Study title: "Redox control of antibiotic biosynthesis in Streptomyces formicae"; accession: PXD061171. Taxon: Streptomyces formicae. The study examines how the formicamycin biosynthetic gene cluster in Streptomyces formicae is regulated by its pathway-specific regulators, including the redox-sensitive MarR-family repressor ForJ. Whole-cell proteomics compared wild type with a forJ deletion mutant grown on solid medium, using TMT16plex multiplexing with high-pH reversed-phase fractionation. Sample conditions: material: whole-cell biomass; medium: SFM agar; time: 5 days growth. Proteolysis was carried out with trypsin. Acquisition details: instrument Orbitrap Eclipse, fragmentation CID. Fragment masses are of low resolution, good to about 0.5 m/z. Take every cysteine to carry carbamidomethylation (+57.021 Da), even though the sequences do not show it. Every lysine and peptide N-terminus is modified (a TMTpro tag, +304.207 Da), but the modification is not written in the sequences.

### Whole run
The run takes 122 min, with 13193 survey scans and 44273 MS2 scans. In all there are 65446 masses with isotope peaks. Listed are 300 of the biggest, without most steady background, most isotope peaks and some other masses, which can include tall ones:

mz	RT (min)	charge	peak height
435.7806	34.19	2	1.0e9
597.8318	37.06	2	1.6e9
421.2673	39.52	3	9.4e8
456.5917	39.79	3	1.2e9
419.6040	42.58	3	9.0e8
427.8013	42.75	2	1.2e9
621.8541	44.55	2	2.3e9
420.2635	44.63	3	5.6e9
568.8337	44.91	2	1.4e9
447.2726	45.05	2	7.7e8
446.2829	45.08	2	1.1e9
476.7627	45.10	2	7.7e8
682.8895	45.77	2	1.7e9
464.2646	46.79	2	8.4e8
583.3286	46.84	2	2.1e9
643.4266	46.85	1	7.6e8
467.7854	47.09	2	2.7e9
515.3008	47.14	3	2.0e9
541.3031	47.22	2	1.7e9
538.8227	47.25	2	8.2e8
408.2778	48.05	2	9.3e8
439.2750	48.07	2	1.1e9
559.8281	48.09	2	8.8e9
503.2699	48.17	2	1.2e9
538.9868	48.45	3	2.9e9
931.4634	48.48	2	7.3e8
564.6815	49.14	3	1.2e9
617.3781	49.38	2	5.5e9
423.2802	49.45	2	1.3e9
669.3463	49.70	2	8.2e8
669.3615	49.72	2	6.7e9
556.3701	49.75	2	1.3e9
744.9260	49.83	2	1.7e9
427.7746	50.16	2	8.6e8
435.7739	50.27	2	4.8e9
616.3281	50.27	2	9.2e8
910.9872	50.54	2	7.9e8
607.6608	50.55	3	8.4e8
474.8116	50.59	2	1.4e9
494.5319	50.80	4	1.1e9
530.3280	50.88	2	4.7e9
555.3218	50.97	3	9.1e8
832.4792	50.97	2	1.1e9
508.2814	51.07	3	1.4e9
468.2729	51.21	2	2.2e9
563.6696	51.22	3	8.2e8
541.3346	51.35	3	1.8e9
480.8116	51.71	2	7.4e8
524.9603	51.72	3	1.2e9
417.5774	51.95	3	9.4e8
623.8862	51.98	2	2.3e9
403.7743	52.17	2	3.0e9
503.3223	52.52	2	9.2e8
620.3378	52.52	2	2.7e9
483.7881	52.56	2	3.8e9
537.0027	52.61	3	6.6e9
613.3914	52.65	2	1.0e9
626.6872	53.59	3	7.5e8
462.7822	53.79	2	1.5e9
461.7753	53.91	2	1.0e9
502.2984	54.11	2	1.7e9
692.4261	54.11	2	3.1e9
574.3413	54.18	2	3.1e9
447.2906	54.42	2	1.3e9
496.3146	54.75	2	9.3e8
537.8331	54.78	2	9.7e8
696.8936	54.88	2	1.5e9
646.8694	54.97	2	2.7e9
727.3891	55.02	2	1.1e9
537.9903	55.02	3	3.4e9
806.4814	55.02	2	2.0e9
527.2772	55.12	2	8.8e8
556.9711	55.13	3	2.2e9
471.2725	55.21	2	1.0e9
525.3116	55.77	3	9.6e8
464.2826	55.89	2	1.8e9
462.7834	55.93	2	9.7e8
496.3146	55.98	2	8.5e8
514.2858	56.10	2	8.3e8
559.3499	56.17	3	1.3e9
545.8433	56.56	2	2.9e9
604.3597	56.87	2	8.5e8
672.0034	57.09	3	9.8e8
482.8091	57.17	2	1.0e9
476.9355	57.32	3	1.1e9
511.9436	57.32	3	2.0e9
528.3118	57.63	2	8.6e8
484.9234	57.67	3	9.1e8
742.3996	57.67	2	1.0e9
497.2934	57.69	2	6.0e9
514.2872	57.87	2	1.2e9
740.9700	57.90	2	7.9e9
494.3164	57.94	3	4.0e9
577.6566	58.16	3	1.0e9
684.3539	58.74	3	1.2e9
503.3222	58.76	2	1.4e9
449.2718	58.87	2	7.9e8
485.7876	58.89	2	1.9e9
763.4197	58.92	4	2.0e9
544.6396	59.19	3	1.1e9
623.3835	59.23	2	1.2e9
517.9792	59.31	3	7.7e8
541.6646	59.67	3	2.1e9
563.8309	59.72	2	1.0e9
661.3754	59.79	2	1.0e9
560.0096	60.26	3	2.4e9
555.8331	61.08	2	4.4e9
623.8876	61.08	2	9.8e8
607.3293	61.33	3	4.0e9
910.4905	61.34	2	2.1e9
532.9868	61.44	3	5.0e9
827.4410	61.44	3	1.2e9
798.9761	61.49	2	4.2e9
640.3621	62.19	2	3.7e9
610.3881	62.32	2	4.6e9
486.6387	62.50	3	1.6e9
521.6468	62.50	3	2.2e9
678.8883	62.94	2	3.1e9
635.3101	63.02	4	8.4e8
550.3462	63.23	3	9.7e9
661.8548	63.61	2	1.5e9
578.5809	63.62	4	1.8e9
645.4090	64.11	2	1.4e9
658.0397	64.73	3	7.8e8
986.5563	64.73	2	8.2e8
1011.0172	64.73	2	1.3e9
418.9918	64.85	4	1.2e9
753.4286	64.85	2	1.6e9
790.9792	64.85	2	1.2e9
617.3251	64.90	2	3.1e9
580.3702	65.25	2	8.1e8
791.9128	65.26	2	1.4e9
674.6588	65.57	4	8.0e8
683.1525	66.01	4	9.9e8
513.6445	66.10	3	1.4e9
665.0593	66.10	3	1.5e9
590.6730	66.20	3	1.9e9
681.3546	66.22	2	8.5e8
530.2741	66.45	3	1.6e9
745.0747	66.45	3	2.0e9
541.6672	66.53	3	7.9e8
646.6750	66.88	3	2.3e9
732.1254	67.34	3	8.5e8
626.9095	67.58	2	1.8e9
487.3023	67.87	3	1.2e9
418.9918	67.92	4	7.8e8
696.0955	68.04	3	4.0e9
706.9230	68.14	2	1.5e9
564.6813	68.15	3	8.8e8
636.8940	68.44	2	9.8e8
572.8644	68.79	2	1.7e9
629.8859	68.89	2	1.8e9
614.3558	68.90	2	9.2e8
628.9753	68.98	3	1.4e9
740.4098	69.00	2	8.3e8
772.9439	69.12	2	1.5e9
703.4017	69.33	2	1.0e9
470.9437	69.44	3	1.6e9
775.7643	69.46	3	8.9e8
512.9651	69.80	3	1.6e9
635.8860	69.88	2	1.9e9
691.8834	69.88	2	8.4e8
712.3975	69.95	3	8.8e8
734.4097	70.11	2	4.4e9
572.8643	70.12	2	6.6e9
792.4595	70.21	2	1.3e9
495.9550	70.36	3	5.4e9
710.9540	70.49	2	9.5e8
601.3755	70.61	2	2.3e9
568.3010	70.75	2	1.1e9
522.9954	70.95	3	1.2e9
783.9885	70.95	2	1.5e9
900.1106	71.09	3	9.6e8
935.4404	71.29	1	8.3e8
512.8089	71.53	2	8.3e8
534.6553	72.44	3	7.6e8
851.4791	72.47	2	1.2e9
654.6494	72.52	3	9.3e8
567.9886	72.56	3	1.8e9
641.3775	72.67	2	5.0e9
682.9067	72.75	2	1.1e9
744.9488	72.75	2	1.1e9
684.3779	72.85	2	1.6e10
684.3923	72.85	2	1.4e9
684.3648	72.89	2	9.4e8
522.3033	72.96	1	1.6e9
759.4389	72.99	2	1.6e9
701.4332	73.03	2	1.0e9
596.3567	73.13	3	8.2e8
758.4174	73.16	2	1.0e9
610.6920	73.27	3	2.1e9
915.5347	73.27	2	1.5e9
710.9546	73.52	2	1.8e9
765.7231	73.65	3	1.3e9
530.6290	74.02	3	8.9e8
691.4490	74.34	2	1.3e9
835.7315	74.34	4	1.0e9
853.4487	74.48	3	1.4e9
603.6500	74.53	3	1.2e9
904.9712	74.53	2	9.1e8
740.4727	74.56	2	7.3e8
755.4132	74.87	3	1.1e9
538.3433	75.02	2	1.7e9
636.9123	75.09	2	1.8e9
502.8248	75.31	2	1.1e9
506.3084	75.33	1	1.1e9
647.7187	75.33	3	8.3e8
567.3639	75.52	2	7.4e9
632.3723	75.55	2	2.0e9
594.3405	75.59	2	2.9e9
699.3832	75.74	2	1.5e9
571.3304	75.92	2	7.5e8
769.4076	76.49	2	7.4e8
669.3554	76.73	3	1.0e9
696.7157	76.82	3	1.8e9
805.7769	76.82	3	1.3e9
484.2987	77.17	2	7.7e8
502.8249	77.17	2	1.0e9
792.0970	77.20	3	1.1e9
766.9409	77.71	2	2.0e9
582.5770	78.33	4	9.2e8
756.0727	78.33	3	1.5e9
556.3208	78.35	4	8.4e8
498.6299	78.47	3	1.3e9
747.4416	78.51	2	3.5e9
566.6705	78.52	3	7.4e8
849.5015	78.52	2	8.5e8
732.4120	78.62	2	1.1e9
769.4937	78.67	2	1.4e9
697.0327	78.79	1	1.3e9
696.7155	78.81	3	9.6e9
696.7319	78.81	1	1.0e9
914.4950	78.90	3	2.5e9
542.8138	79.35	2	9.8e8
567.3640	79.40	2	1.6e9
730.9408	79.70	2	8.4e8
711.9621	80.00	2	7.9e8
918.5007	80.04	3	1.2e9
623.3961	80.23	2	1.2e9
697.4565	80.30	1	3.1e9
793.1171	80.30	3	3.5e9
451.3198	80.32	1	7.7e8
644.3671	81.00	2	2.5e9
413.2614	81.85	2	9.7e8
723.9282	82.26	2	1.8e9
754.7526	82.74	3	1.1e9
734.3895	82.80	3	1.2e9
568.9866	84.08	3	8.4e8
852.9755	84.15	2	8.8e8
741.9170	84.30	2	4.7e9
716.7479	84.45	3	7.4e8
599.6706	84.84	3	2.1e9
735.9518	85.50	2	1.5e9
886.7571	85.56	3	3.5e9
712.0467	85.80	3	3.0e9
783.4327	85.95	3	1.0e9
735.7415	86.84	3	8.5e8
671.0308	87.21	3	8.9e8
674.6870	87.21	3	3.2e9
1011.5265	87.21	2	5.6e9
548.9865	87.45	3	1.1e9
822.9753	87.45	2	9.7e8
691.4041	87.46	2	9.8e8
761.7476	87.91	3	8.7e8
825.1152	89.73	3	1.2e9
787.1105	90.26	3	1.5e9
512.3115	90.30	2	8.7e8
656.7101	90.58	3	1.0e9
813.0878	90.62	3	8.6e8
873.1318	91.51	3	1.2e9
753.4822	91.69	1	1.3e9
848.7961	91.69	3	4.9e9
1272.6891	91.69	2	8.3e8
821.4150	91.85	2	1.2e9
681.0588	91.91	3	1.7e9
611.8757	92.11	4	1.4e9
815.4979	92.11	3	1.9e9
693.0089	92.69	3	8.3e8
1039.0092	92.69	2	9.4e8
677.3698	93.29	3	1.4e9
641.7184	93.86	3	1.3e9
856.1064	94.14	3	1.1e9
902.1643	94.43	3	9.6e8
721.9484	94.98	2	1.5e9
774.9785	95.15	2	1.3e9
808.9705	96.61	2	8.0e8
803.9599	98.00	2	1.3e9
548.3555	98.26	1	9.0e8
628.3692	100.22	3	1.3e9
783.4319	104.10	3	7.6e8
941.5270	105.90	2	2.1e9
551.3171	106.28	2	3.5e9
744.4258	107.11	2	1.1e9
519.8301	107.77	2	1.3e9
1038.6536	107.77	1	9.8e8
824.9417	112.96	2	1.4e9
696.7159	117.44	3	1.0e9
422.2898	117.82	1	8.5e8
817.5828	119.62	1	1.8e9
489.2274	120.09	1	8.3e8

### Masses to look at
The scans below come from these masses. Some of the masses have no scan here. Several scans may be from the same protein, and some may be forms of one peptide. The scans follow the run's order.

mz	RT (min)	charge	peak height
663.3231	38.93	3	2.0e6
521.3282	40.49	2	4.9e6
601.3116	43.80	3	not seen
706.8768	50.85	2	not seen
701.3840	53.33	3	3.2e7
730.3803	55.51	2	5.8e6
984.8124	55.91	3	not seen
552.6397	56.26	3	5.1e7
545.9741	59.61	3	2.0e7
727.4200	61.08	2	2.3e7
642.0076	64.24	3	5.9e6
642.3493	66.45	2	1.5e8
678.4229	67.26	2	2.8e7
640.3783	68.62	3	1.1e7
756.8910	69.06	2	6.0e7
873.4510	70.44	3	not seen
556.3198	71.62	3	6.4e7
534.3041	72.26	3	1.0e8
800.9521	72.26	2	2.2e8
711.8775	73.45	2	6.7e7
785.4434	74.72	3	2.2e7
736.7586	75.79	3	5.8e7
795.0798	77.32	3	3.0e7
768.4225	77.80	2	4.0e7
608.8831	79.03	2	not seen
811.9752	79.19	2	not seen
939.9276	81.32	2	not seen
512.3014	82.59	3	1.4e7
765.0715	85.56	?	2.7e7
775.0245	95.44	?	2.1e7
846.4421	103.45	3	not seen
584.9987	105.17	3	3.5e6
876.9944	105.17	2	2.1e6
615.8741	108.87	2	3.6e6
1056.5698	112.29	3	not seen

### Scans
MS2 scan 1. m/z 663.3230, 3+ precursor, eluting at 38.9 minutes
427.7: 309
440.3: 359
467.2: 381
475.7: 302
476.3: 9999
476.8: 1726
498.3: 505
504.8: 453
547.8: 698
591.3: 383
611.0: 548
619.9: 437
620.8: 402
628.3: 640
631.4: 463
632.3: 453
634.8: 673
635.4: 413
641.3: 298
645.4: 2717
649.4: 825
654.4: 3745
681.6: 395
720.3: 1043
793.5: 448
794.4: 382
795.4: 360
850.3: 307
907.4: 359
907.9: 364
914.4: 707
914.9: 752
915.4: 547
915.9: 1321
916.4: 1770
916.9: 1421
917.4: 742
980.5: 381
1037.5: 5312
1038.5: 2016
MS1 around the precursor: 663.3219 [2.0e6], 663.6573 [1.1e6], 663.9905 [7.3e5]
Likeliest peptide: RGGSSSDGPYGPYNGGR, probable
From: DUF2516 family protein (J4032_34750, A0ABY3WTI1)
Fragment assignments: y7+ (720.3), y9+ (980.5), y10+ (1037.5), b7++ (476.3), b8++ (504.8), b10++ (634.8), b13++ (793.5), b16++ (907.4), b11-H2O++ (654.4), b4-NH3+ or y6-H2O+ (645.4), y10+ isotope (1038.5)

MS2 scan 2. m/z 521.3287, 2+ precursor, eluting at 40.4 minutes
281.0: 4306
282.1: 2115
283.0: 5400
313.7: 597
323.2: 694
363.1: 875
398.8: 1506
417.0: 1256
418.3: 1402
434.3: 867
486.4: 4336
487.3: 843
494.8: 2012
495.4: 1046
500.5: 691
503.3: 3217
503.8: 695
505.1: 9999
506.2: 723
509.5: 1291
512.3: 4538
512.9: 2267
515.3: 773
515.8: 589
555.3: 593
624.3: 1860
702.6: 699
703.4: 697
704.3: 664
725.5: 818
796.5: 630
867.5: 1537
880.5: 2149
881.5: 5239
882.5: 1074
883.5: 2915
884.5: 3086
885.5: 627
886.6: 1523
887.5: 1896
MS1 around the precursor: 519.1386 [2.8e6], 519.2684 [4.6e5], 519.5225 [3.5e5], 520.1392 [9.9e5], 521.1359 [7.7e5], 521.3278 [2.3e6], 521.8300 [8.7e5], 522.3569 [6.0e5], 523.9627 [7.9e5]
Likeliest peptide: LHAVAAR, possible; IHAVAAR, possible
From: Oxidoreductase, N-terminal:Oxidoreductase, C-terminal (KY5_0713, A0A291Q1X2)
Fragment assignments under the best match: y6+ (624.3), b1+ (418.3), b2+ (555.3), b4+ (725.5), b5+ (796.5), b5++ (398.8), b6+ (867.5), b6++ (434.3), p-H2O++ (512.3)

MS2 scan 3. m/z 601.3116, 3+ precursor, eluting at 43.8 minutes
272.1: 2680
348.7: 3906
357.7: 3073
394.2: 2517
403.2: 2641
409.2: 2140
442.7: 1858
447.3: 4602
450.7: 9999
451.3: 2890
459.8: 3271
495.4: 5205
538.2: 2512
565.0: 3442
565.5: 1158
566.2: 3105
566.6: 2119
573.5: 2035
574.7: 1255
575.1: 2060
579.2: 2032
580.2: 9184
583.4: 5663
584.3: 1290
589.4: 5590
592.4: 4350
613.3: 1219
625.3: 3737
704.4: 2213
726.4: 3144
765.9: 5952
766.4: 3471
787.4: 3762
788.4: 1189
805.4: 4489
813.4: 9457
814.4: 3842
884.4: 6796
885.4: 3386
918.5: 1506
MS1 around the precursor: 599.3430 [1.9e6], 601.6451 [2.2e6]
Likeliest peptide: AAPCTLASTSEHPR, confident
From: Oxidoreductase, N-terminal:Oxidoreductase, C-terminal (KY5_0713, A0A291Q1X2)
Fragment assignments: y2+ (272.1), y3+ (409.2), y4+ (538.2), y5+ (625.3), y6+ (726.4), y7+ (813.4), y8+ (884.4), y8++ (442.7), b2+ (447.3), b4+ (704.4), b5+ (805.4), b5++ (403.2), b6+ (918.5), b7++ (495.4), b9++ (589.4), b12++ (765.9), b5-H2O+ (787.4), b5-H2O+ isotope (788.4), y8+ isotope (885.4)

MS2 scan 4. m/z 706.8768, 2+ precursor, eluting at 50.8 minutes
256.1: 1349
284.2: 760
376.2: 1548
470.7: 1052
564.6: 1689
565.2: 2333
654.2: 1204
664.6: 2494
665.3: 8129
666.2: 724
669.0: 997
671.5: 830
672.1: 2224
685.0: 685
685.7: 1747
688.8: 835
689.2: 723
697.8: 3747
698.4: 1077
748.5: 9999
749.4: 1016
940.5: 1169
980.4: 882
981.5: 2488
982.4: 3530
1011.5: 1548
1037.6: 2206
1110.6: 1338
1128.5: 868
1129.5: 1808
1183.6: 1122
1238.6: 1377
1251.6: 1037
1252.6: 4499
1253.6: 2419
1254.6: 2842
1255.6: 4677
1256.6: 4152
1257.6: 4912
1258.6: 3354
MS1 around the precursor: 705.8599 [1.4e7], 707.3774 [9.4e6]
Likeliest peptide: ASSDFGAAVQR, confident
From: Transcriptional regulator, GntR family (KY5_7325, A0A291QLK6)
Fragment assignments: y7+ (748.5), y10+ (1037.6), b1+ (376.2), b4+ (665.3), b7+ (940.5), b8+ (1011.5), b9+ (1110.6), b10+ (1238.6), p-H2O++ (697.8), b4+ isotope (666.2), y7+ isotope (749.4)

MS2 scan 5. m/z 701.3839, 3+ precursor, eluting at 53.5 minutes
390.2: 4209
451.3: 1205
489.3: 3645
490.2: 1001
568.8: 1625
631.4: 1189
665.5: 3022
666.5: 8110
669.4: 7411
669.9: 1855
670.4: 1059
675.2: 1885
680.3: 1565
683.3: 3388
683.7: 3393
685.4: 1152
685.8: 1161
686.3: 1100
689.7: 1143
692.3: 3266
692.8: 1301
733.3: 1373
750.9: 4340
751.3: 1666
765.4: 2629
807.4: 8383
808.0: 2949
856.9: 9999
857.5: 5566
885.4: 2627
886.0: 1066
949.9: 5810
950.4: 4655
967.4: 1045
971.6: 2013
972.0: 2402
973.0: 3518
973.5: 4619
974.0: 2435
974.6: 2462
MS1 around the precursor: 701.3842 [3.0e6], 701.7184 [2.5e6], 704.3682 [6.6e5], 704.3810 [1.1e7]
Likeliest peptide: unidentified

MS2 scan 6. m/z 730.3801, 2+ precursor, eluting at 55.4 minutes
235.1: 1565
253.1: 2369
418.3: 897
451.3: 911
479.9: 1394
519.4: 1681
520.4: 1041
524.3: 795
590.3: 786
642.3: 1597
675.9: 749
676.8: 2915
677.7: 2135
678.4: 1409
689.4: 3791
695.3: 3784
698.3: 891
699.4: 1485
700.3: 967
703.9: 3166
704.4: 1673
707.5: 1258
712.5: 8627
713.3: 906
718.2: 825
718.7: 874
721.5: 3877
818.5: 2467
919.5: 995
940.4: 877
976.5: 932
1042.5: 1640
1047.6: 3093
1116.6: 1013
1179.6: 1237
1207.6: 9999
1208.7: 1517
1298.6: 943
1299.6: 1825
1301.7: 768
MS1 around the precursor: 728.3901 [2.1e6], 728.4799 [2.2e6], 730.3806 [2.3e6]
Likeliest peptide: ITAVETGACPH, confident
From: Urease accessory protein UreG (ureG, A0A291Q0X2)
Fragment assignments: y2+ (253.1), y6+ (642.3), y10+ (1042.5), b1+ (418.3), b2+ (519.4), b3+ (590.3), b4+ (689.4), b5+ (818.5), b6+ (919.5), b7+ (976.5), b8+ (1047.6), b9+ (1207.6), y2-H2O+ (235.1), y5-NH3+ (524.3), a9+ (1179.6), p-H2O++ (721.5), b9+ isotope (1208.7)

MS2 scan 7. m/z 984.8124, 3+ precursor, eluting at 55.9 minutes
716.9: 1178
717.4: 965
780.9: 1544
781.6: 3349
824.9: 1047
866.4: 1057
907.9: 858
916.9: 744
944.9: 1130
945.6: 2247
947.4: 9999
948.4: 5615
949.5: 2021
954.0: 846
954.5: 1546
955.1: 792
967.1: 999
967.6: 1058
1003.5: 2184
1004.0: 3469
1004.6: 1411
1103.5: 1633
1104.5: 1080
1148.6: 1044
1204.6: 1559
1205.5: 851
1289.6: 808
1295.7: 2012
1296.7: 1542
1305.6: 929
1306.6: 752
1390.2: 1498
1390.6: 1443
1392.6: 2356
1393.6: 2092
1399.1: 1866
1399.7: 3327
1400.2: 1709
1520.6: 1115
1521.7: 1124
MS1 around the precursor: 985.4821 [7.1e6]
Likeliest peptide: AGLTGTGSQAFHQSTTGVPGASEESDR, probable
From: Integrin-like protein (KY5_3500, A0A291QAD1)
Fragment assignments: y9+ (947.4), y11+ (1103.5), y12+ (1204.6), y13+ (1305.6), y14+ (1392.6), y15+ (1520.6), b10+ (1148.6), b11+ (1295.7), b13++ (780.9), b14++ (824.9), b17++ (954.5), b18++ (1004.0), b26++ (1390.2), b12++ or y21+++ (716.9), b15-NH3++ or b15-H2O++ (866.4), y9+ isotope (948.4), y11+ isotope (1104.5), y12+ isotope (1205.5), b11+ isotope (1296.7), y13+ isotope (1306.6), y14+ isotope (1393.6), y15+ isotope (1521.7)

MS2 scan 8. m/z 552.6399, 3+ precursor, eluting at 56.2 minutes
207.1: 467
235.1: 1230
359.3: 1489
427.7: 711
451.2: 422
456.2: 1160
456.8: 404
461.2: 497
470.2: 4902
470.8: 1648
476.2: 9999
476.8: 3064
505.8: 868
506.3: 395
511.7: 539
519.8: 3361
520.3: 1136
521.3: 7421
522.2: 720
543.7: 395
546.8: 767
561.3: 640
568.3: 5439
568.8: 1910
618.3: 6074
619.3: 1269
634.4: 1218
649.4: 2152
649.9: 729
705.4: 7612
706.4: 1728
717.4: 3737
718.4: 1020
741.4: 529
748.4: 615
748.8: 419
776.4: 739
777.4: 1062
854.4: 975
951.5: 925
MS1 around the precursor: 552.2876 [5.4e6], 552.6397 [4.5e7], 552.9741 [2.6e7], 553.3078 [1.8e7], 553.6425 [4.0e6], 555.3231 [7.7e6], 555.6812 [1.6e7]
Likeliest peptide: TDLAPHVGSDLAR, confident
From: Urease accessory protein UreG (ureG, A0A291Q0X2)
Fragment assignments: y3+ (359.3), y5+ (561.3), y6+ (618.3), y7+ (717.4), y8+ (854.4), y8++ (427.7), y9+ (951.5), y9++ (476.2), y10++ (511.7), y11++ (568.3), b2+ (521.3), b3+ (634.4), b4+ (705.4), b6++ (470.2), b7++ (519.8), b10++ (649.4), b12++ (741.4), y4-H2O+ (456.2), b6-H2O++ (461.2), p-H2O+++ (546.8), b2+ isotope (522.2), y6+ isotope (619.3), b4+ isotope (706.4), y7+ isotope (718.4)

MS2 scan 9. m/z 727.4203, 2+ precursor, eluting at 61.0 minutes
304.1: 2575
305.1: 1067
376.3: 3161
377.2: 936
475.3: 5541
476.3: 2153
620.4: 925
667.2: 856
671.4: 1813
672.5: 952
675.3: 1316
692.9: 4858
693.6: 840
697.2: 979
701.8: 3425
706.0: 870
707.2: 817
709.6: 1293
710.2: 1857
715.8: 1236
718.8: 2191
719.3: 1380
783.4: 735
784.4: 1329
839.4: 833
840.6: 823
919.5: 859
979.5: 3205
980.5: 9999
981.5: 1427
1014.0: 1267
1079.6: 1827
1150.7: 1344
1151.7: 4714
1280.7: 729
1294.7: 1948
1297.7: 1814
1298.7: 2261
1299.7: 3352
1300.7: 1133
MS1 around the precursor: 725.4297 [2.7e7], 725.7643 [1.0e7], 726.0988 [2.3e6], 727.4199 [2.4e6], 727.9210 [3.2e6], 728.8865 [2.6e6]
Likeliest peptide: AVPVPAPVDER, confident
From: Catalase (KY5_1531c, A0A291Q4C0)
Fragment assignments: y2+ (304.1), y7+ (783.4), y9+ (979.5), b1+ (376.3), b2+ (475.3), b4+ (671.4), b6+ (839.4), b9+ (1150.7), b1+ isotope (377.2), b2+ isotope (476.3), b4+ isotope (672.5)

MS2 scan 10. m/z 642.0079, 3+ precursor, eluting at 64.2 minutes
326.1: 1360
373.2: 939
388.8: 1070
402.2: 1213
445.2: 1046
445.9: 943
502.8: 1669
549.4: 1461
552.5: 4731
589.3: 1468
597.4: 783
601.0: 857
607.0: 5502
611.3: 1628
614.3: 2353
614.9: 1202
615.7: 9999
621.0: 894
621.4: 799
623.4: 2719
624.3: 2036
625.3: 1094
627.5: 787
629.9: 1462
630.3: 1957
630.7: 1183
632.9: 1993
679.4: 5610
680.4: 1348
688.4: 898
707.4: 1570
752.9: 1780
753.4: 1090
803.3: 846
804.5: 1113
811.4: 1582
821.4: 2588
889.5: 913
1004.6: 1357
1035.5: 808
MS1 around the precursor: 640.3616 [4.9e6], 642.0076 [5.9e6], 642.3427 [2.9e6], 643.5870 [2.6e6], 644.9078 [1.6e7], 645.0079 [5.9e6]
Likeliest peptide: SGTEPIDVNGTFVQR, confident
From: Hydrolase (KY5_8030, A0A291QN98)
Fragment assignments: y3+ (402.2), y4+ (549.4), y6+ (707.4), y7+ (821.4), y9+ (1035.5), y11++ (623.4), b4+ (679.4), b6+ (889.5), b7+ (1004.6), b7++ (502.8), b8++ (552.5), b13++ (811.4), b11++ or y12++ (688.4), b4+ isotope (680.4)

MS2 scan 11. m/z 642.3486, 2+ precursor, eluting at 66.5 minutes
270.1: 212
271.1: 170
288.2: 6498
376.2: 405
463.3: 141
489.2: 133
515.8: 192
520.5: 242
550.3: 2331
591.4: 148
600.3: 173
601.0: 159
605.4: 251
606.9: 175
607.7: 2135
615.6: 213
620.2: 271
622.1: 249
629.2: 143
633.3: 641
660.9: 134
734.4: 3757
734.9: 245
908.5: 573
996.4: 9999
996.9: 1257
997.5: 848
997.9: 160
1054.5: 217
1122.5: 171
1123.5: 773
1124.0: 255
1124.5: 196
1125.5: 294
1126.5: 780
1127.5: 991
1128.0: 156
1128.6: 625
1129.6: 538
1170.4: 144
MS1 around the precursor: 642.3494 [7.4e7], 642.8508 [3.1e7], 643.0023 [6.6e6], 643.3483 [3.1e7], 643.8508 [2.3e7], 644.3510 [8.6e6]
Likeliest peptide: ASGVDFDLR, confident
From: NADH-quinone oxidoreductase subunit D (nuoD, A0A291QD97)
Fragment assignments: y2+ (288.2), y4+ (550.3), y8+ (908.5), b1+ (376.2), b2+ (463.3), b5+ (734.4), b7+ (996.4), y2-H2O+ (270.1), p-H2O++ (633.3)

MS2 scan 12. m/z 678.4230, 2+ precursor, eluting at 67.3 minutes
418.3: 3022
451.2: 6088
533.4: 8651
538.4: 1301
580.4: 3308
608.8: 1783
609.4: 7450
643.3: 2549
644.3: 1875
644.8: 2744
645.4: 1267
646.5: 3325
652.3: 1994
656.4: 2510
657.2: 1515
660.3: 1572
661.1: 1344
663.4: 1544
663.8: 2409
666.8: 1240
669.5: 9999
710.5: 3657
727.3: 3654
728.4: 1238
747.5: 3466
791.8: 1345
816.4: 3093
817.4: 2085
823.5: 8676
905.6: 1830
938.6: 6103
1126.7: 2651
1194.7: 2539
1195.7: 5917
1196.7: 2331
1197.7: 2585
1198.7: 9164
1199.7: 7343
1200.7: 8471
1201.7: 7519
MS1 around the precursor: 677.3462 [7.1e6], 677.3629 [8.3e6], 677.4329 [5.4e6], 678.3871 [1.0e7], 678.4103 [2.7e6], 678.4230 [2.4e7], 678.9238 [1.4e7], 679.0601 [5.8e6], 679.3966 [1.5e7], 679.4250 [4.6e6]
Likeliest peptide: LDLTGTK, confident
From: Periplasmic aromatic aldehyde oxidoreductase, iron-sulfur subunit YagT (KY5_0467c, A0A291Q1W6)
Fragment assignments: y1+ (451.2), y3+ (609.4), y4+ (710.5), y5+ (823.5), y6+ (938.6), b1+ (418.3), b2+ (533.4), b3+ (646.5), b4+ (747.5), b6+ (905.6), p-H2O++ (669.5)

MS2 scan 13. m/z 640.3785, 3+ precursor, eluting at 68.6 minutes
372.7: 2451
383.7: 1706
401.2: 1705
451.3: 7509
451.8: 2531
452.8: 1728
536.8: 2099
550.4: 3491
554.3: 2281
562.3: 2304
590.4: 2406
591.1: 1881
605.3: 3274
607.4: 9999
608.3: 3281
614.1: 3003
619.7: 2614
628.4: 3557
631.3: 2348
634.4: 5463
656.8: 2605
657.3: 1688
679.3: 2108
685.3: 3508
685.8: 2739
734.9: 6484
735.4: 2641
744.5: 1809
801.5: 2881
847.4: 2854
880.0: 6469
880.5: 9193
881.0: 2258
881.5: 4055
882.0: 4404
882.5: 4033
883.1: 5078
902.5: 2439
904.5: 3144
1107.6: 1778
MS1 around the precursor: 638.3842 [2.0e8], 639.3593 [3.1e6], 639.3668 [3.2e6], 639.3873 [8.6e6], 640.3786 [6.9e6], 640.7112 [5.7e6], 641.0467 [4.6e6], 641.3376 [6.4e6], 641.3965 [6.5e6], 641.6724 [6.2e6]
Likeliest peptide: AADTLAGLTGHGVK, confident
From: Phosphodiesterase (KY5_5653, A0A291QG54)
Fragment assignments: y1+ (451.3), y2+ (550.4), y3+ (607.4), y4+ (744.5), y4++ (372.7), y5+ (801.5), y5++ (401.2), y6+ (902.5), y6++ (451.8), y8++ (536.8), y11++ (679.3), b3+ (562.3), b6+ (847.4), b7+ (904.5), b11++ (656.8), b12++ (685.3), b13++ (734.9), y3-NH3+ (590.4), p-H2O+++ (634.4), y3+ isotope (608.3)

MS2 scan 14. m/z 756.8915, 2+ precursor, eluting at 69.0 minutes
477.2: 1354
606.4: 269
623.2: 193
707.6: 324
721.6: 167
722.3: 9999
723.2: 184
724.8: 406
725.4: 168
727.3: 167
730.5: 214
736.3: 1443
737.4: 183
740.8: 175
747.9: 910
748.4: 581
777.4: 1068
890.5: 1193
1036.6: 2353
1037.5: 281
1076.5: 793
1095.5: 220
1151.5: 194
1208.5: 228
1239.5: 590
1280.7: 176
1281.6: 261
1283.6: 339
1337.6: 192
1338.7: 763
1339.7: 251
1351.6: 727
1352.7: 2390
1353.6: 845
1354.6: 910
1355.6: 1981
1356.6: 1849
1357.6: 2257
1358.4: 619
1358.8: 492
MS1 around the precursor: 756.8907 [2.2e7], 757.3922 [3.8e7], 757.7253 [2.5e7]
Likeliest peptide: GDNGEIWYVR, confident
From: Potassium efflux system kefA / Small-conductance mechanosensitive channel (KY5_2792, A0A291Q7P1)
Fragment assignments: y5+ (736.3), y8+ (1036.6), b2+ (477.2), b5+ (777.4), b6+ (890.5), b7+ (1076.5), b8+ (1239.5), b9+ (1338.7), y4-NH3+ (606.4), p-H2O++ (747.9), y5+ isotope (737.4), y8+ isotope (1037.5), b9+ isotope (1339.7)

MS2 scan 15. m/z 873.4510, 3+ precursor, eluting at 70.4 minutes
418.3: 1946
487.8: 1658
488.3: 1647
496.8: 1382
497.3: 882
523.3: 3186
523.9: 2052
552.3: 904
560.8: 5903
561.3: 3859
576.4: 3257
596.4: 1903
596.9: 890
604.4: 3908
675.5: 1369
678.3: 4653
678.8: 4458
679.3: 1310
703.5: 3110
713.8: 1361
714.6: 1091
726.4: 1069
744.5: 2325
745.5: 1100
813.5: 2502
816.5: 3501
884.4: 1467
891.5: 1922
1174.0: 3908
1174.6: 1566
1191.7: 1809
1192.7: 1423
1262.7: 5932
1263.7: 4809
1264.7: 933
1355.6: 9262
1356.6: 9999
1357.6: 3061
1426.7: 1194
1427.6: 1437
Likeliest peptide: LSAPAFTAGAAPCTLASTSEHPR isolated at M+1, probable
From: Oxidoreductase, N-terminal:Oxidoreductase, C-terminal (KY5_0713, A0A291Q1X2)
Fragment assignments: y8+ (884.4), y12+ (1355.6), y12++ (678.3), y13+ (1426.7), y13++ (713.8), b1+ (418.3), b3+ (576.4), b5+ (744.5), b6+ (891.5), b7++ (496.8), b9++ (560.8), b10+ (1191.7), b10++ (596.4), b11+ (1262.7), b21++ (1174.0), y6+ or b5-H2O+ (726.4), y7+ or y16++ (813.5), b5+ isotope (745.5), b10+ isotope (1192.7), b11+ isotope (1263.7)

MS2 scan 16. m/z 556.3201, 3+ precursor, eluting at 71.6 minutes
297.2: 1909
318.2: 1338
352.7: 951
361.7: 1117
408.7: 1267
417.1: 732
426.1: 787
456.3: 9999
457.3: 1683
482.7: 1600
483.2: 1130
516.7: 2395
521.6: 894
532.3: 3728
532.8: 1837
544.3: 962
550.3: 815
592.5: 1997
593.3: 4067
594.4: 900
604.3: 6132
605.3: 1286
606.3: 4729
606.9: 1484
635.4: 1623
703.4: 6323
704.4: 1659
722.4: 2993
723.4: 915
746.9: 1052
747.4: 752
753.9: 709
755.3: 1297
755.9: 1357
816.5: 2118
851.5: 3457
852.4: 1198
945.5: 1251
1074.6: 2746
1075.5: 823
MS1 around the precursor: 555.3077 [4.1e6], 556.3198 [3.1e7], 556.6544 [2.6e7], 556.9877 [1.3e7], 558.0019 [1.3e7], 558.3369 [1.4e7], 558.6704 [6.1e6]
Likeliest peptide: AIDVLEEHPLAR, confident
From: Adenine deaminase (KY5_2662c, A0A291Q7C1)
Fragment assignments: y4+ (456.3), y5+ (593.3), y5++ (297.2), y6+ (722.4), y6++ (361.7), y7+ (851.5), y7++ (426.1), y8++ (482.7), y9++ (532.3), b3+ (604.3), b4+ (703.4), b5+ (816.5), b6+ (945.5), b7+ (1074.6), b8++ (606.3), b11++ (746.9), y7-H2O++ (417.1), y6-H2O++ or b4++ (352.7), p-H2O+++ (550.3), y4+ isotope (457.3), y5+ isotope (594.4), b3+ isotope (605.3), b4+ isotope (704.4), y6+ isotope (723.4), y7+ isotope (852.4), b7+ isotope (1075.5)

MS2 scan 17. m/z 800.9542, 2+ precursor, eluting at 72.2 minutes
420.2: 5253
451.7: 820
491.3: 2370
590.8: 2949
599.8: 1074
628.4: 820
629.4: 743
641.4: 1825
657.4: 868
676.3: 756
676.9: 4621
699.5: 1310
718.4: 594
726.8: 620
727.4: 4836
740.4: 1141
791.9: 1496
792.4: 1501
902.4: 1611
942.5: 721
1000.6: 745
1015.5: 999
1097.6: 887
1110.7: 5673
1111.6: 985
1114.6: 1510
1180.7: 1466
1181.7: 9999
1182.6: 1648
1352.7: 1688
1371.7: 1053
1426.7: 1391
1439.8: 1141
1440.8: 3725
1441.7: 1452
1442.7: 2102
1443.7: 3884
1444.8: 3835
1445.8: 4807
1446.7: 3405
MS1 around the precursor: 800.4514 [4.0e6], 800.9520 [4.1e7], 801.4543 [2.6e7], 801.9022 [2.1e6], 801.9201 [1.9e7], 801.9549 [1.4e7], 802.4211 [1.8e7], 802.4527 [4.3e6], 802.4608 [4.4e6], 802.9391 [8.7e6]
Likeliest peptide: DAPANELVQAIR, confident
From: Response regulator transcription factor (J4032_24010, A0ABY3WPU1)
Fragment assignments: y6+ (699.5), y8+ (942.5), y10+ (1110.7), y11+ (1181.7), b1+ (420.2), b2+ (491.3), b6+ (902.4), b7+ (1015.5), b8+ (1114.6), b11+ (1426.7), b4-H2O+ (641.4), b8-NH3+ (1097.6), p-H2O++ (791.9), y10+ isotope (1111.6), y11+ isotope (1182.6)

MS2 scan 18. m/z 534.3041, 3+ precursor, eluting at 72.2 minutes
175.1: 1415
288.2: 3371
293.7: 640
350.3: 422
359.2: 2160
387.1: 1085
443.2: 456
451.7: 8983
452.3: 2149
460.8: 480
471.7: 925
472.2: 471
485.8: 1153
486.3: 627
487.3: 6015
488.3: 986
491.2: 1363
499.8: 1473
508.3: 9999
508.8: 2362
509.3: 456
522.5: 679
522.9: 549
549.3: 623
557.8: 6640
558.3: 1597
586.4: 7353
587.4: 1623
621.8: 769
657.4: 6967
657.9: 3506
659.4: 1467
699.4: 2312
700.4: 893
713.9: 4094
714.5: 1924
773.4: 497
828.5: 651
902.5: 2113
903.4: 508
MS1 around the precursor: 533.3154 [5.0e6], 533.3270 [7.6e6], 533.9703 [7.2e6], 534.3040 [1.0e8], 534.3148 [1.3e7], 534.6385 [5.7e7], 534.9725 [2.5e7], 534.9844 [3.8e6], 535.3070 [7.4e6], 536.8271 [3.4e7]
The same neutral mass as scan 17, in a different charge state and at about the same time. Shared peaks include scan 17's b2+, b6+ and y6+.
Likeliest peptide: DAPANELVQAIR, confident
From: Response regulator transcription factor (J4032_24010, A0ABY3WPU1)
Fragment assignments: y1+ (175.1), y2+ (288.2), y3+ (359.2), y4+ (487.3), y5+ (586.4), y5++ (293.7), y6+ (699.4), y6++ (350.3), y7+ (828.5), y8++ (471.7), b2+ (491.2), b4+ (659.4), b5+ (773.4), b6+ (902.5), b6++ (451.7), b7++ (508.3), b8++ (557.8), b9++ (621.8), b10++ (657.4), b11++ (713.9), y4+ isotope (488.3), y5+ isotope (587.4), y6+ isotope (700.4), b6+ isotope (903.4)

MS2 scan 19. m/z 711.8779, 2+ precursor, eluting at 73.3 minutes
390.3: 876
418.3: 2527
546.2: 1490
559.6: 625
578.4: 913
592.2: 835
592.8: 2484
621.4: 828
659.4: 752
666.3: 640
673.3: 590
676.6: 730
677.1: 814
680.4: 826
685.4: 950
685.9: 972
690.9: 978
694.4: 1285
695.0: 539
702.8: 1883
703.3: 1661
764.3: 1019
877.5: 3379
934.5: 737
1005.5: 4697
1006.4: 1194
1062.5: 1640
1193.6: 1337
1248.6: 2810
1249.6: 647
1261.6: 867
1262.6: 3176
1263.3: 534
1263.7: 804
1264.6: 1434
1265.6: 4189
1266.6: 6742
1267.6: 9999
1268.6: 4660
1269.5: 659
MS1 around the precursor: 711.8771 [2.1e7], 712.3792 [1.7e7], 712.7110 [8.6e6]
Likeliest peptide: ICWLGQGER, confident
From: Urocanate hydratase (hutU, A0A291Q9T0)
Fragment assignments: y5+ (546.2), y6+ (659.4), y8+ (1005.5), b1+ (418.3), b2+ (578.4), b3+ (764.3), b4+ (877.5), b5+ (934.5), b6+ (1062.5), b8+ (1248.6), a1+ (390.3), p-H2O++ (702.8), y8+ isotope (1006.4), b8+ isotope (1249.6)

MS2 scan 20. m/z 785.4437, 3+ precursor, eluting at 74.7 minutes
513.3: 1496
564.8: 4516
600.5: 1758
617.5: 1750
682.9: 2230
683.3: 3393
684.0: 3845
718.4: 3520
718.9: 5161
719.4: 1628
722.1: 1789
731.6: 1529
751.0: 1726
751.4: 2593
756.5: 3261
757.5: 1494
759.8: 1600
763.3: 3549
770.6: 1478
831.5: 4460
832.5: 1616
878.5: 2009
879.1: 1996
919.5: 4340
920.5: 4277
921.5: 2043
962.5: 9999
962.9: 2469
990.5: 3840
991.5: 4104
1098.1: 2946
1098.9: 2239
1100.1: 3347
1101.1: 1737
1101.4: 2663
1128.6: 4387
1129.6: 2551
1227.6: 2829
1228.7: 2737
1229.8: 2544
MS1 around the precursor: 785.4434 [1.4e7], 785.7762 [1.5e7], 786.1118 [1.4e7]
Likeliest peptide: GVGVLTPEAVHAYGVSGPIAR, probable
From: NADH-quinone oxidoreductase subunit D (nuoD, A0A291QD97)
Fragment assignments: y5+ (513.3), y6+ (600.5), y8+ (756.5), y9+ (919.5), y10+ (990.5), y11++ (564.8), b4+ (617.5), b6+ (831.5), b9+ (1128.6), b10+ (1227.6), b11++ (683.3), b12++ (718.9), y8+ isotope (757.5), b6+ isotope (832.5), b9+ isotope (1129.6), b10+ isotope (1228.7)

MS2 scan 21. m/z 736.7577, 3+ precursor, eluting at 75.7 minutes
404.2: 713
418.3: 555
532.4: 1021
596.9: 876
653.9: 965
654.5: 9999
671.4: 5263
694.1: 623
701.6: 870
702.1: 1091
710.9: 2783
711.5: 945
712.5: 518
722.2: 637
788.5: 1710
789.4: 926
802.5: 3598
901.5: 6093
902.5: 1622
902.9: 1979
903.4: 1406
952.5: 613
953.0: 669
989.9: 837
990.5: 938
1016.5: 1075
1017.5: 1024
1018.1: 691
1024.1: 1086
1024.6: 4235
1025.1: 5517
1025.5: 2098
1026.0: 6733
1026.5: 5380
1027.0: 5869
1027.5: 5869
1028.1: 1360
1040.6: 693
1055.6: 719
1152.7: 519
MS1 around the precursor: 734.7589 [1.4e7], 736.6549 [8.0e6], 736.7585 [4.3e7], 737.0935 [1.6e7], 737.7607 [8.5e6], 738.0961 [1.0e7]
Likeliest peptide: VGGLKEDLPAGWTTR, confident
From: NADH-quinone oxidoreductase subunit D (nuoD, A0A291QD97)
Fragment assignments: y7+ (788.5), y8+ (901.5), y9+ (1016.5), y14++ (902.9), b1+ (404.2), b5++ (532.4), b7++ (654.5), b8++ (710.9), b8-H2O++ (702.1), y8+ isotope (902.5)

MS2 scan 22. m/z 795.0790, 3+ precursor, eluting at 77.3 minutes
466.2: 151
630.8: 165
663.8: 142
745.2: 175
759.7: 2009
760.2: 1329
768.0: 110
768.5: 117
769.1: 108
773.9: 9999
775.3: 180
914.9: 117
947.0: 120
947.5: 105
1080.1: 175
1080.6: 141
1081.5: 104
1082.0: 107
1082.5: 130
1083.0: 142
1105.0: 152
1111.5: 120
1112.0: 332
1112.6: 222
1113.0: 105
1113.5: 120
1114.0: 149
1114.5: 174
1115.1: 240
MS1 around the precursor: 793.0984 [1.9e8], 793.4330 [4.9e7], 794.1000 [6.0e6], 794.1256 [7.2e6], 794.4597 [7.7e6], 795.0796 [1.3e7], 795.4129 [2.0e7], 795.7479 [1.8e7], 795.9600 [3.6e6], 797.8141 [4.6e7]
Likeliest peptide: ADEVQM(+15.99)ELSERPLGVFSR, probable
From: Putative heat shock protein (KY5_7554, A0A291QLZ7)
Fragment assignments: y13-H2O++ (759.7)

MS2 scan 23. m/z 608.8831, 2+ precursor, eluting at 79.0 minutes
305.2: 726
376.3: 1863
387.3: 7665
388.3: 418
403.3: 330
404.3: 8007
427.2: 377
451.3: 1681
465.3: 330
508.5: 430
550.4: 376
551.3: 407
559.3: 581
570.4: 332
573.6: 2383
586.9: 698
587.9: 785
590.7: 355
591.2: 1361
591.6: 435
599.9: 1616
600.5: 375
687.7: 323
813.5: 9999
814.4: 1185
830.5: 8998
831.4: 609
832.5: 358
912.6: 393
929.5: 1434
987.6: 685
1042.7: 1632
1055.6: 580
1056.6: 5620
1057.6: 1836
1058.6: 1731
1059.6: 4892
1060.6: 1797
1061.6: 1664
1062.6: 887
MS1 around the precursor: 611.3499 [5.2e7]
Likeliest peptide: VPTLDVLR, probable
From: Putative proline/betaine transporter (KY5_1555, A0A291Q4Z9)
Fragment assignments: y3+ (387.3), y7+ (813.5), b1+ (404.3), b5+ (830.5), b6+ (929.5), b7+ (1042.7), b6-NH3+ (912.6), a1+ (376.3), p-H2O++ (599.9), y3+ isotope (388.3), y7+ isotope (814.4), b5+ isotope (831.4)

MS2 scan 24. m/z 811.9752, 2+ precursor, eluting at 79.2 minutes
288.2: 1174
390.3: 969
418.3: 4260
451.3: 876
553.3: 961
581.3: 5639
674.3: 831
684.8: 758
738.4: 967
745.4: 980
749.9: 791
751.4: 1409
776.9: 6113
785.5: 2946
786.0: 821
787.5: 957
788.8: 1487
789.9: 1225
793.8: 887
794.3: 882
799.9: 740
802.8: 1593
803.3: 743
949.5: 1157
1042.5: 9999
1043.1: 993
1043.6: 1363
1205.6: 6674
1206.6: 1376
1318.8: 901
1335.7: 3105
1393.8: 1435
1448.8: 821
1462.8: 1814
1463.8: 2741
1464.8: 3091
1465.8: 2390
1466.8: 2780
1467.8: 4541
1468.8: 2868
Likeliest peptide: LYPGTIGTVELR, confident
From: Hydrolase (KY5_8030, A0A291QN98)
Fragment assignments: y2+ (288.2), y6+ (674.3), y7+ (787.5), y10+ (1042.5), y11+ (1205.6), b1+ (418.3), b2+ (581.3), b6+ (949.5), b10+ (1335.7), b11+ (1448.8), a1+ (390.3), a2+ (553.3), p-H2O++ (802.8)

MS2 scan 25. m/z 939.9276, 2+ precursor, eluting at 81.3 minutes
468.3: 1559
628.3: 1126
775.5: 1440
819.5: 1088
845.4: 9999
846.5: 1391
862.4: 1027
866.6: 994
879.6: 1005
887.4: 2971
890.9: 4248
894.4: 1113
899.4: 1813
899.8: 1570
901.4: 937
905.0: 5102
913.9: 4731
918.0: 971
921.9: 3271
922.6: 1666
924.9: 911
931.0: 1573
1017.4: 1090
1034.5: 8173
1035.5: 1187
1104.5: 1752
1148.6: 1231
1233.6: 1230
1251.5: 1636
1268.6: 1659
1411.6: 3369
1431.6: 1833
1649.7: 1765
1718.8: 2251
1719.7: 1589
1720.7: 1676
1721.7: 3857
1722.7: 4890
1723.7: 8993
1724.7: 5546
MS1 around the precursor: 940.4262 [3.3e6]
Likeliest peptide: YCFSGDSFYWSR, confident
From: Metallo-beta-lactamase superfamily hydrolase (KY5_7885c, A0A291QN49)
Fragment assignments: y6+ (845.4), y8+ (1017.4), y9+ (1104.5), y10+ (1251.5), y11+ (1411.6), b1+ (468.3), b2+ (628.3), b3+ (775.5), b4+ (862.4), b6+ (1034.5), b8+ (1268.6), b9+ (1431.6), y10-H2O+ (1233.6), b5-H2O+ (901.4), p-H2O++ (931.0), y6+ isotope (846.5), b6+ isotope (1035.5)

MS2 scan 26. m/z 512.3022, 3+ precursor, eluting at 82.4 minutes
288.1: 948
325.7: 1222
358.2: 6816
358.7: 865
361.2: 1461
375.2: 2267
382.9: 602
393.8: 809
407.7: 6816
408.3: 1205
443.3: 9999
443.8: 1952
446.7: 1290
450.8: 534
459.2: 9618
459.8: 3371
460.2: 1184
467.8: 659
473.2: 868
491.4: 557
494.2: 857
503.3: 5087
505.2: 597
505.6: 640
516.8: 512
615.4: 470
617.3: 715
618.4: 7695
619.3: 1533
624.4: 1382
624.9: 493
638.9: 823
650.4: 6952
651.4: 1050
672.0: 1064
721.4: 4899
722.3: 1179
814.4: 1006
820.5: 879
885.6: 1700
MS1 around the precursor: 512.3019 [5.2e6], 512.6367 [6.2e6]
Likeliest peptide: AELPVAFQSLR, confident
From: Urease accessory protein UreG (ureG, A0A291Q0X2)
Fragment assignments: y2+ (288.1), y3+ (375.2), y4+ (503.3), y5+ (650.4), y5++ (325.7), y6+ (721.4), y6++ (361.2), y7+ (820.5), y8++ (459.2), b2+ (505.2), b3+ (618.4), b5+ (814.4), b5++ (407.7), b6+ (885.6), b6++ (443.3), b7++ (516.8), b9++ (624.4), b9-H2O++ (615.4), b10-H2O++ (672.0), y3-NH3+ or b4++ (358.2), b3+ isotope (619.3), y5+ isotope (651.4), y6+ isotope (722.3)

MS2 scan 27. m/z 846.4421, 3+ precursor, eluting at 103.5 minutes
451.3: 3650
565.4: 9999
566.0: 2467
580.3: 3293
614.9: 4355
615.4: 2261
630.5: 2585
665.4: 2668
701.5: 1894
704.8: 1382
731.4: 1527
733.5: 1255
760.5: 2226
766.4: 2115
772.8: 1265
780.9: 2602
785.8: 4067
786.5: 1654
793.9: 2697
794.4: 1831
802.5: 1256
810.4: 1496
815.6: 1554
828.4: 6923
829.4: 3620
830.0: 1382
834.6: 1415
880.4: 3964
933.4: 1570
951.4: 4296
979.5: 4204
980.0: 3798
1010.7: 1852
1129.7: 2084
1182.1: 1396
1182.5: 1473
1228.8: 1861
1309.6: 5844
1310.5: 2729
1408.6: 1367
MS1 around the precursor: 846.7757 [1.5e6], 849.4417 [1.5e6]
Likeliest peptide: VLIANSNLVGDWANWEEFR, confident
From: Urocanate hydratase (hutU, A0A291Q9T0)
Fragment assignments: y3+ (451.3), y4+ (580.3), y5+ (766.4), y6+ (880.4), y7+ (951.4), y10+ (1309.6), y11+ (1408.6), y11++ (704.8), b3+ (630.5), b4+ (701.5), b5+ (815.6), b8+ (1129.7), b8++ (565.4), b9+ (1228.8), b9++ (614.9), b12++ (793.9), b15++ (979.5), b18++ (1182.5), y7-H2O+ (933.4), y10+ isotope (1310.5)

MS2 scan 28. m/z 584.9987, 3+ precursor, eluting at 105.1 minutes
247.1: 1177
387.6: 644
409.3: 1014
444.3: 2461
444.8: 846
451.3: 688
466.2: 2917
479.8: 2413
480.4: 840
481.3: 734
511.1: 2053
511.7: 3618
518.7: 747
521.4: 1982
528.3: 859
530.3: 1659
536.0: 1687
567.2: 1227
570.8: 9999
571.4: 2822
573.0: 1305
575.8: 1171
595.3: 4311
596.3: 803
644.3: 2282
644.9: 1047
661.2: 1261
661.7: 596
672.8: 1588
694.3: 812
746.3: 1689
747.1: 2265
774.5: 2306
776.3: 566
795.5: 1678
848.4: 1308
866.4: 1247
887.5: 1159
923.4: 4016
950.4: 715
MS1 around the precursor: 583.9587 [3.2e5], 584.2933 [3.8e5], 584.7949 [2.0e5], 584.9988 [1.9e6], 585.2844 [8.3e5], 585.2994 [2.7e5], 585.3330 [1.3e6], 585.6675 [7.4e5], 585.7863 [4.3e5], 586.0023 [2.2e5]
Likeliest peptide: IGADLIATVEGFSR, confident
From: 3-ketoacyl-CoA thiolase, Acetyl-CoA acetyltransferase (KY5_7097, A0A291QKY9)
Fragment assignments: y3+ (409.3), y4+ (466.2), y5+ (595.3), y6+ (694.3), y7+ (795.5), y8+ (866.4), b5+ (774.5), b6+ (887.5), b7++ (479.8), b8++ (530.3), b10++ (644.3), b11++ (672.8), b12++ (746.3), y8-H2O+ (848.4), b3-H2O+ (528.3), b8-H2O++ (521.4), b9-H2O++ (570.8), y5+ isotope (596.3)

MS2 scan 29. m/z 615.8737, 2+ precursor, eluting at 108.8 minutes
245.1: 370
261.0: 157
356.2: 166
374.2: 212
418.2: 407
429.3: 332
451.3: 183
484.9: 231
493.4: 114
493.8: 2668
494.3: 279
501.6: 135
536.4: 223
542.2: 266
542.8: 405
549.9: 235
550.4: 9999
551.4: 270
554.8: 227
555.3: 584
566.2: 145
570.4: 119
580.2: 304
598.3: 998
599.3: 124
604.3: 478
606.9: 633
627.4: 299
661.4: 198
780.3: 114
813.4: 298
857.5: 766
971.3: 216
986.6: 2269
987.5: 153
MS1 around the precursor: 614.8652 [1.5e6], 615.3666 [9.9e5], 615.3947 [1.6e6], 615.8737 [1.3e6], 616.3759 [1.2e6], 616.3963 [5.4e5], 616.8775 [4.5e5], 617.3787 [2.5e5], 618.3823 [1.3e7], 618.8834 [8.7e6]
Likeliest peptide: LWGPVEIL, confident
From: Potassium efflux system kefA / Small-conductance mechanosensitive channel (KY5_2792, A0A291Q7P1)
Fragment assignments: y2+ (245.1), y3+ (374.2), y6+ (627.4), y7+ (813.4), b1+ (418.2), b2+ (604.3), b3+ (661.4), b5+ (857.5), b6+ (986.6), p-H2O++ (606.9), b6+ isotope (987.5)

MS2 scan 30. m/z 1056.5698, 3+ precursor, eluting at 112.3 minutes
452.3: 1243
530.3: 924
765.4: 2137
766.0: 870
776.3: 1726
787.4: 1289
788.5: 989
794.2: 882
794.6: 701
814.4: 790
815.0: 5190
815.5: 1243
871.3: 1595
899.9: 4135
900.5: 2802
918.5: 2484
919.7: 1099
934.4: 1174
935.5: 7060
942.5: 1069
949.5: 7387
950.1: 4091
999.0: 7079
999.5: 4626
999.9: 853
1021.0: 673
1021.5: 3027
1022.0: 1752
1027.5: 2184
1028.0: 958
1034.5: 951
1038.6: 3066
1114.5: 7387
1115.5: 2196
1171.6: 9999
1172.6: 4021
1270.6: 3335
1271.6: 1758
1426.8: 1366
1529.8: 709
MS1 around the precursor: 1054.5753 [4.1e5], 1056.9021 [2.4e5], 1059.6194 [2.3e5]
Likeliest peptide: FPGLDPAAIDDIVLGVVGPVGDQGSDIAR, probable
From: 3-ketoacyl-CoA thiolase, Acetyl-CoA acetyltransferase (KY5_7097, A0A291QKY9)
Fragment assignments: y9+ (918.5), y11+ (1114.5), y12+ (1171.6), y13+ (1270.6), y15+ (1426.8), y19++ (934.4), b1+ (452.3), b12+ (1529.8), b12++ (765.4), b13++ (815.0), b14++ (871.3), b15++ (899.9), b16++ (949.5), b17++ (999.0), b18++ (1027.5), y11+ isotope (1115.5), y12+ isotope (1172.6), y13+ isotope (1271.6)

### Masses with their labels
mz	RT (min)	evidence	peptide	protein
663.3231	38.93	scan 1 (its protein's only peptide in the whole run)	RGGSSSDGPYGPYNGGR	DUF2516 family protein (A0ABY3WTI1) (rests on one peptide)
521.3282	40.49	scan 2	LHAVAAR (I or L uncertain)	Oxidoreductase, N-terminal:Oxidoreductase, C-terminal (A0A291Q1X2)
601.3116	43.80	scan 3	AAPCTLASTSEHPR	Oxidoreductase, N-terminal:Oxidoreductase, C-terminal (A0A291Q1X2)
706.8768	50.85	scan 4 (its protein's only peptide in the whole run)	ASSDFGAAVQR	Transcriptional regulator, GntR family (A0A291QLK6) (rests on one peptide)
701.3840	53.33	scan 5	unknown	-
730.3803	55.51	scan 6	ITAVETGACPH	ureG
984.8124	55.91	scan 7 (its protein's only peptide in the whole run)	AGLTGTGSQAFHQSTTGVPGASEESDR	Integrin-like protein (A0A291QAD1) (rests on one peptide)
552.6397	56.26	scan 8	TDLAPHVGSDLAR	ureG
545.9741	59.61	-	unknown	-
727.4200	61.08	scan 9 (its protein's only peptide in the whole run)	AVPVPAPVDER	Catalase (A0A291Q4C0) (rests on one peptide)
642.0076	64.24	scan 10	SGTEPIDVNGTFVQR	Hydrolase (A0A291QN98)
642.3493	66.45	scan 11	ASGVDFDLR	nuoD
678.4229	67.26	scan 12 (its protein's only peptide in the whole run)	LDLTGTK	Periplasmic aromatic aldehyde oxidoreductase, iron-sulfur subunit YagT (A0A291Q1W6) (rests on one peptide)
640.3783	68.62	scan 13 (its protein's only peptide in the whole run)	AADTLAGLTGHGVK	Phosphodiesterase (A0A291QG54) (rests on one peptide)
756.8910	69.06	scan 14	GDNGEIWYVR	Potassium efflux system kefA / Small-conductance mechanosensitive channel (A0A291Q7P1)
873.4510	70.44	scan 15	LSAPAFTAGAAPCTLASTSEHPR isolated at M+1	Oxidoreductase, N-terminal:Oxidoreductase, C-terminal (A0A291Q1X2)
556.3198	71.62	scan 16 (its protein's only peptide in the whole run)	AIDVLEEHPLAR	Adenine deaminase (A0A291Q7C1) (rests on one peptide)
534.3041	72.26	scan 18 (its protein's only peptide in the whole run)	DAPANELVQAIR	Response regulator transcription factor (A0ABY3WPU1) (rests on one peptide)
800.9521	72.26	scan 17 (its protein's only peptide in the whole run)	DAPANELVQAIR	Response regulator transcription factor (A0ABY3WPU1) (rests on one peptide)
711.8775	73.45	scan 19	ICWLGQGER	hutU
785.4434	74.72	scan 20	GVGVLTPEAVHAYGVSGPIAR	nuoD
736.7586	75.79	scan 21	VGGLKEDLPAGWTTR	nuoD
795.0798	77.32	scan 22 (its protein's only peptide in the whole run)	ADEVQM(+15.99)ELSERPLGVFSR	Putative heat shock protein (A0A291QLZ7) (rests on one peptide)
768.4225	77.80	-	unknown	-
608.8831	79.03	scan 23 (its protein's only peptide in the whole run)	VPTLDVLR	Putative proline/betaine transporter (A0A291Q4Z9) (rests on one peptide)
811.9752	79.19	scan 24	LYPGTIGTVELR	Hydrolase (A0A291QN98)
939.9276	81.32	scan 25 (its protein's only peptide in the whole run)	YCFSGDSFYWSR	Metallo-beta-lactamase superfamily hydrolase (A0A291QN49) (rests on one peptide)
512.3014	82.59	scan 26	AELPVAFQSLR	ureG
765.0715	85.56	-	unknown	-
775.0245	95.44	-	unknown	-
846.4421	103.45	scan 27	VLIANSNLVGDWANWEEFR	hutU
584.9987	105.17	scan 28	IGADLIATVEGFSR	3-ketoacyl-CoA thiolase, Acetyl-CoA acetyltransferase (A0A291QKY9)
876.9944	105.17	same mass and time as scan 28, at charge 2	IGADLIATVEGFSR	3-ketoacyl-CoA thiolase, Acetyl-CoA acetyltransferase (A0A291QKY9)
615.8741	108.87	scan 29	LWGPVEIL	Potassium efflux system kefA / Small-conductance mechanosensitive channel (A0A291Q7P1)
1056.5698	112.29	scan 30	FPGLDPAAIDDIVLGVVGPVGDQGSDIAR	3-ketoacyl-CoA thiolase, Acetyl-CoA acetyltransferase (A0A291QKY9)

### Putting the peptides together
- Scans 2, 3 and 15: 3 peptides of Oxidoreductase, N-terminal:Oxidoreductase, C-terminal (KY5_0713, A0A291Q1X2). These scans cover residues 29-35 and 245-267 of its 344 residues.
- Scans 6, 8 and 26: 3 peptides of Urease accessory protein UreG (ureG, A0A291Q0X2). These scans cover residues 83-93, 172-184 and 194-204 of its 227 residues.
- Scans 10 and 24: 2 peptides of Hydrolase (KY5_8030, A0A291QN98). These scans cover residues 32-43 and 175-189 of its 441 residues.
- Scans 11, 20 and 21: 3 peptides of NADH-quinone oxidoreductase subunit D (nuoD, A0A291QD97). These scans cover residues 173-187 and 218-247 of its 387 residues.
- Scans 14 and 29: 2 peptides of Potassium efflux system kefA / Small-conductance mechanosensitive channel (KY5_2792, A0A291Q7P1). These scans cover residues 198-207 and 260-267 of its 358 residues.
- Scans 19 and 27: 2 peptides of Urocanate hydratase (hutU, A0A291Q9T0). These scans cover residues 96-114 and 404-412 of its 552 residues.
- Scans 28 and 30: 2 peptides of 3-ketoacyl-CoA thiolase, Acetyl-CoA acetyltransferase (KY5_7097, A0A291QKY9). These scans cover residues 44-72 and 152-165 of its 404 residues.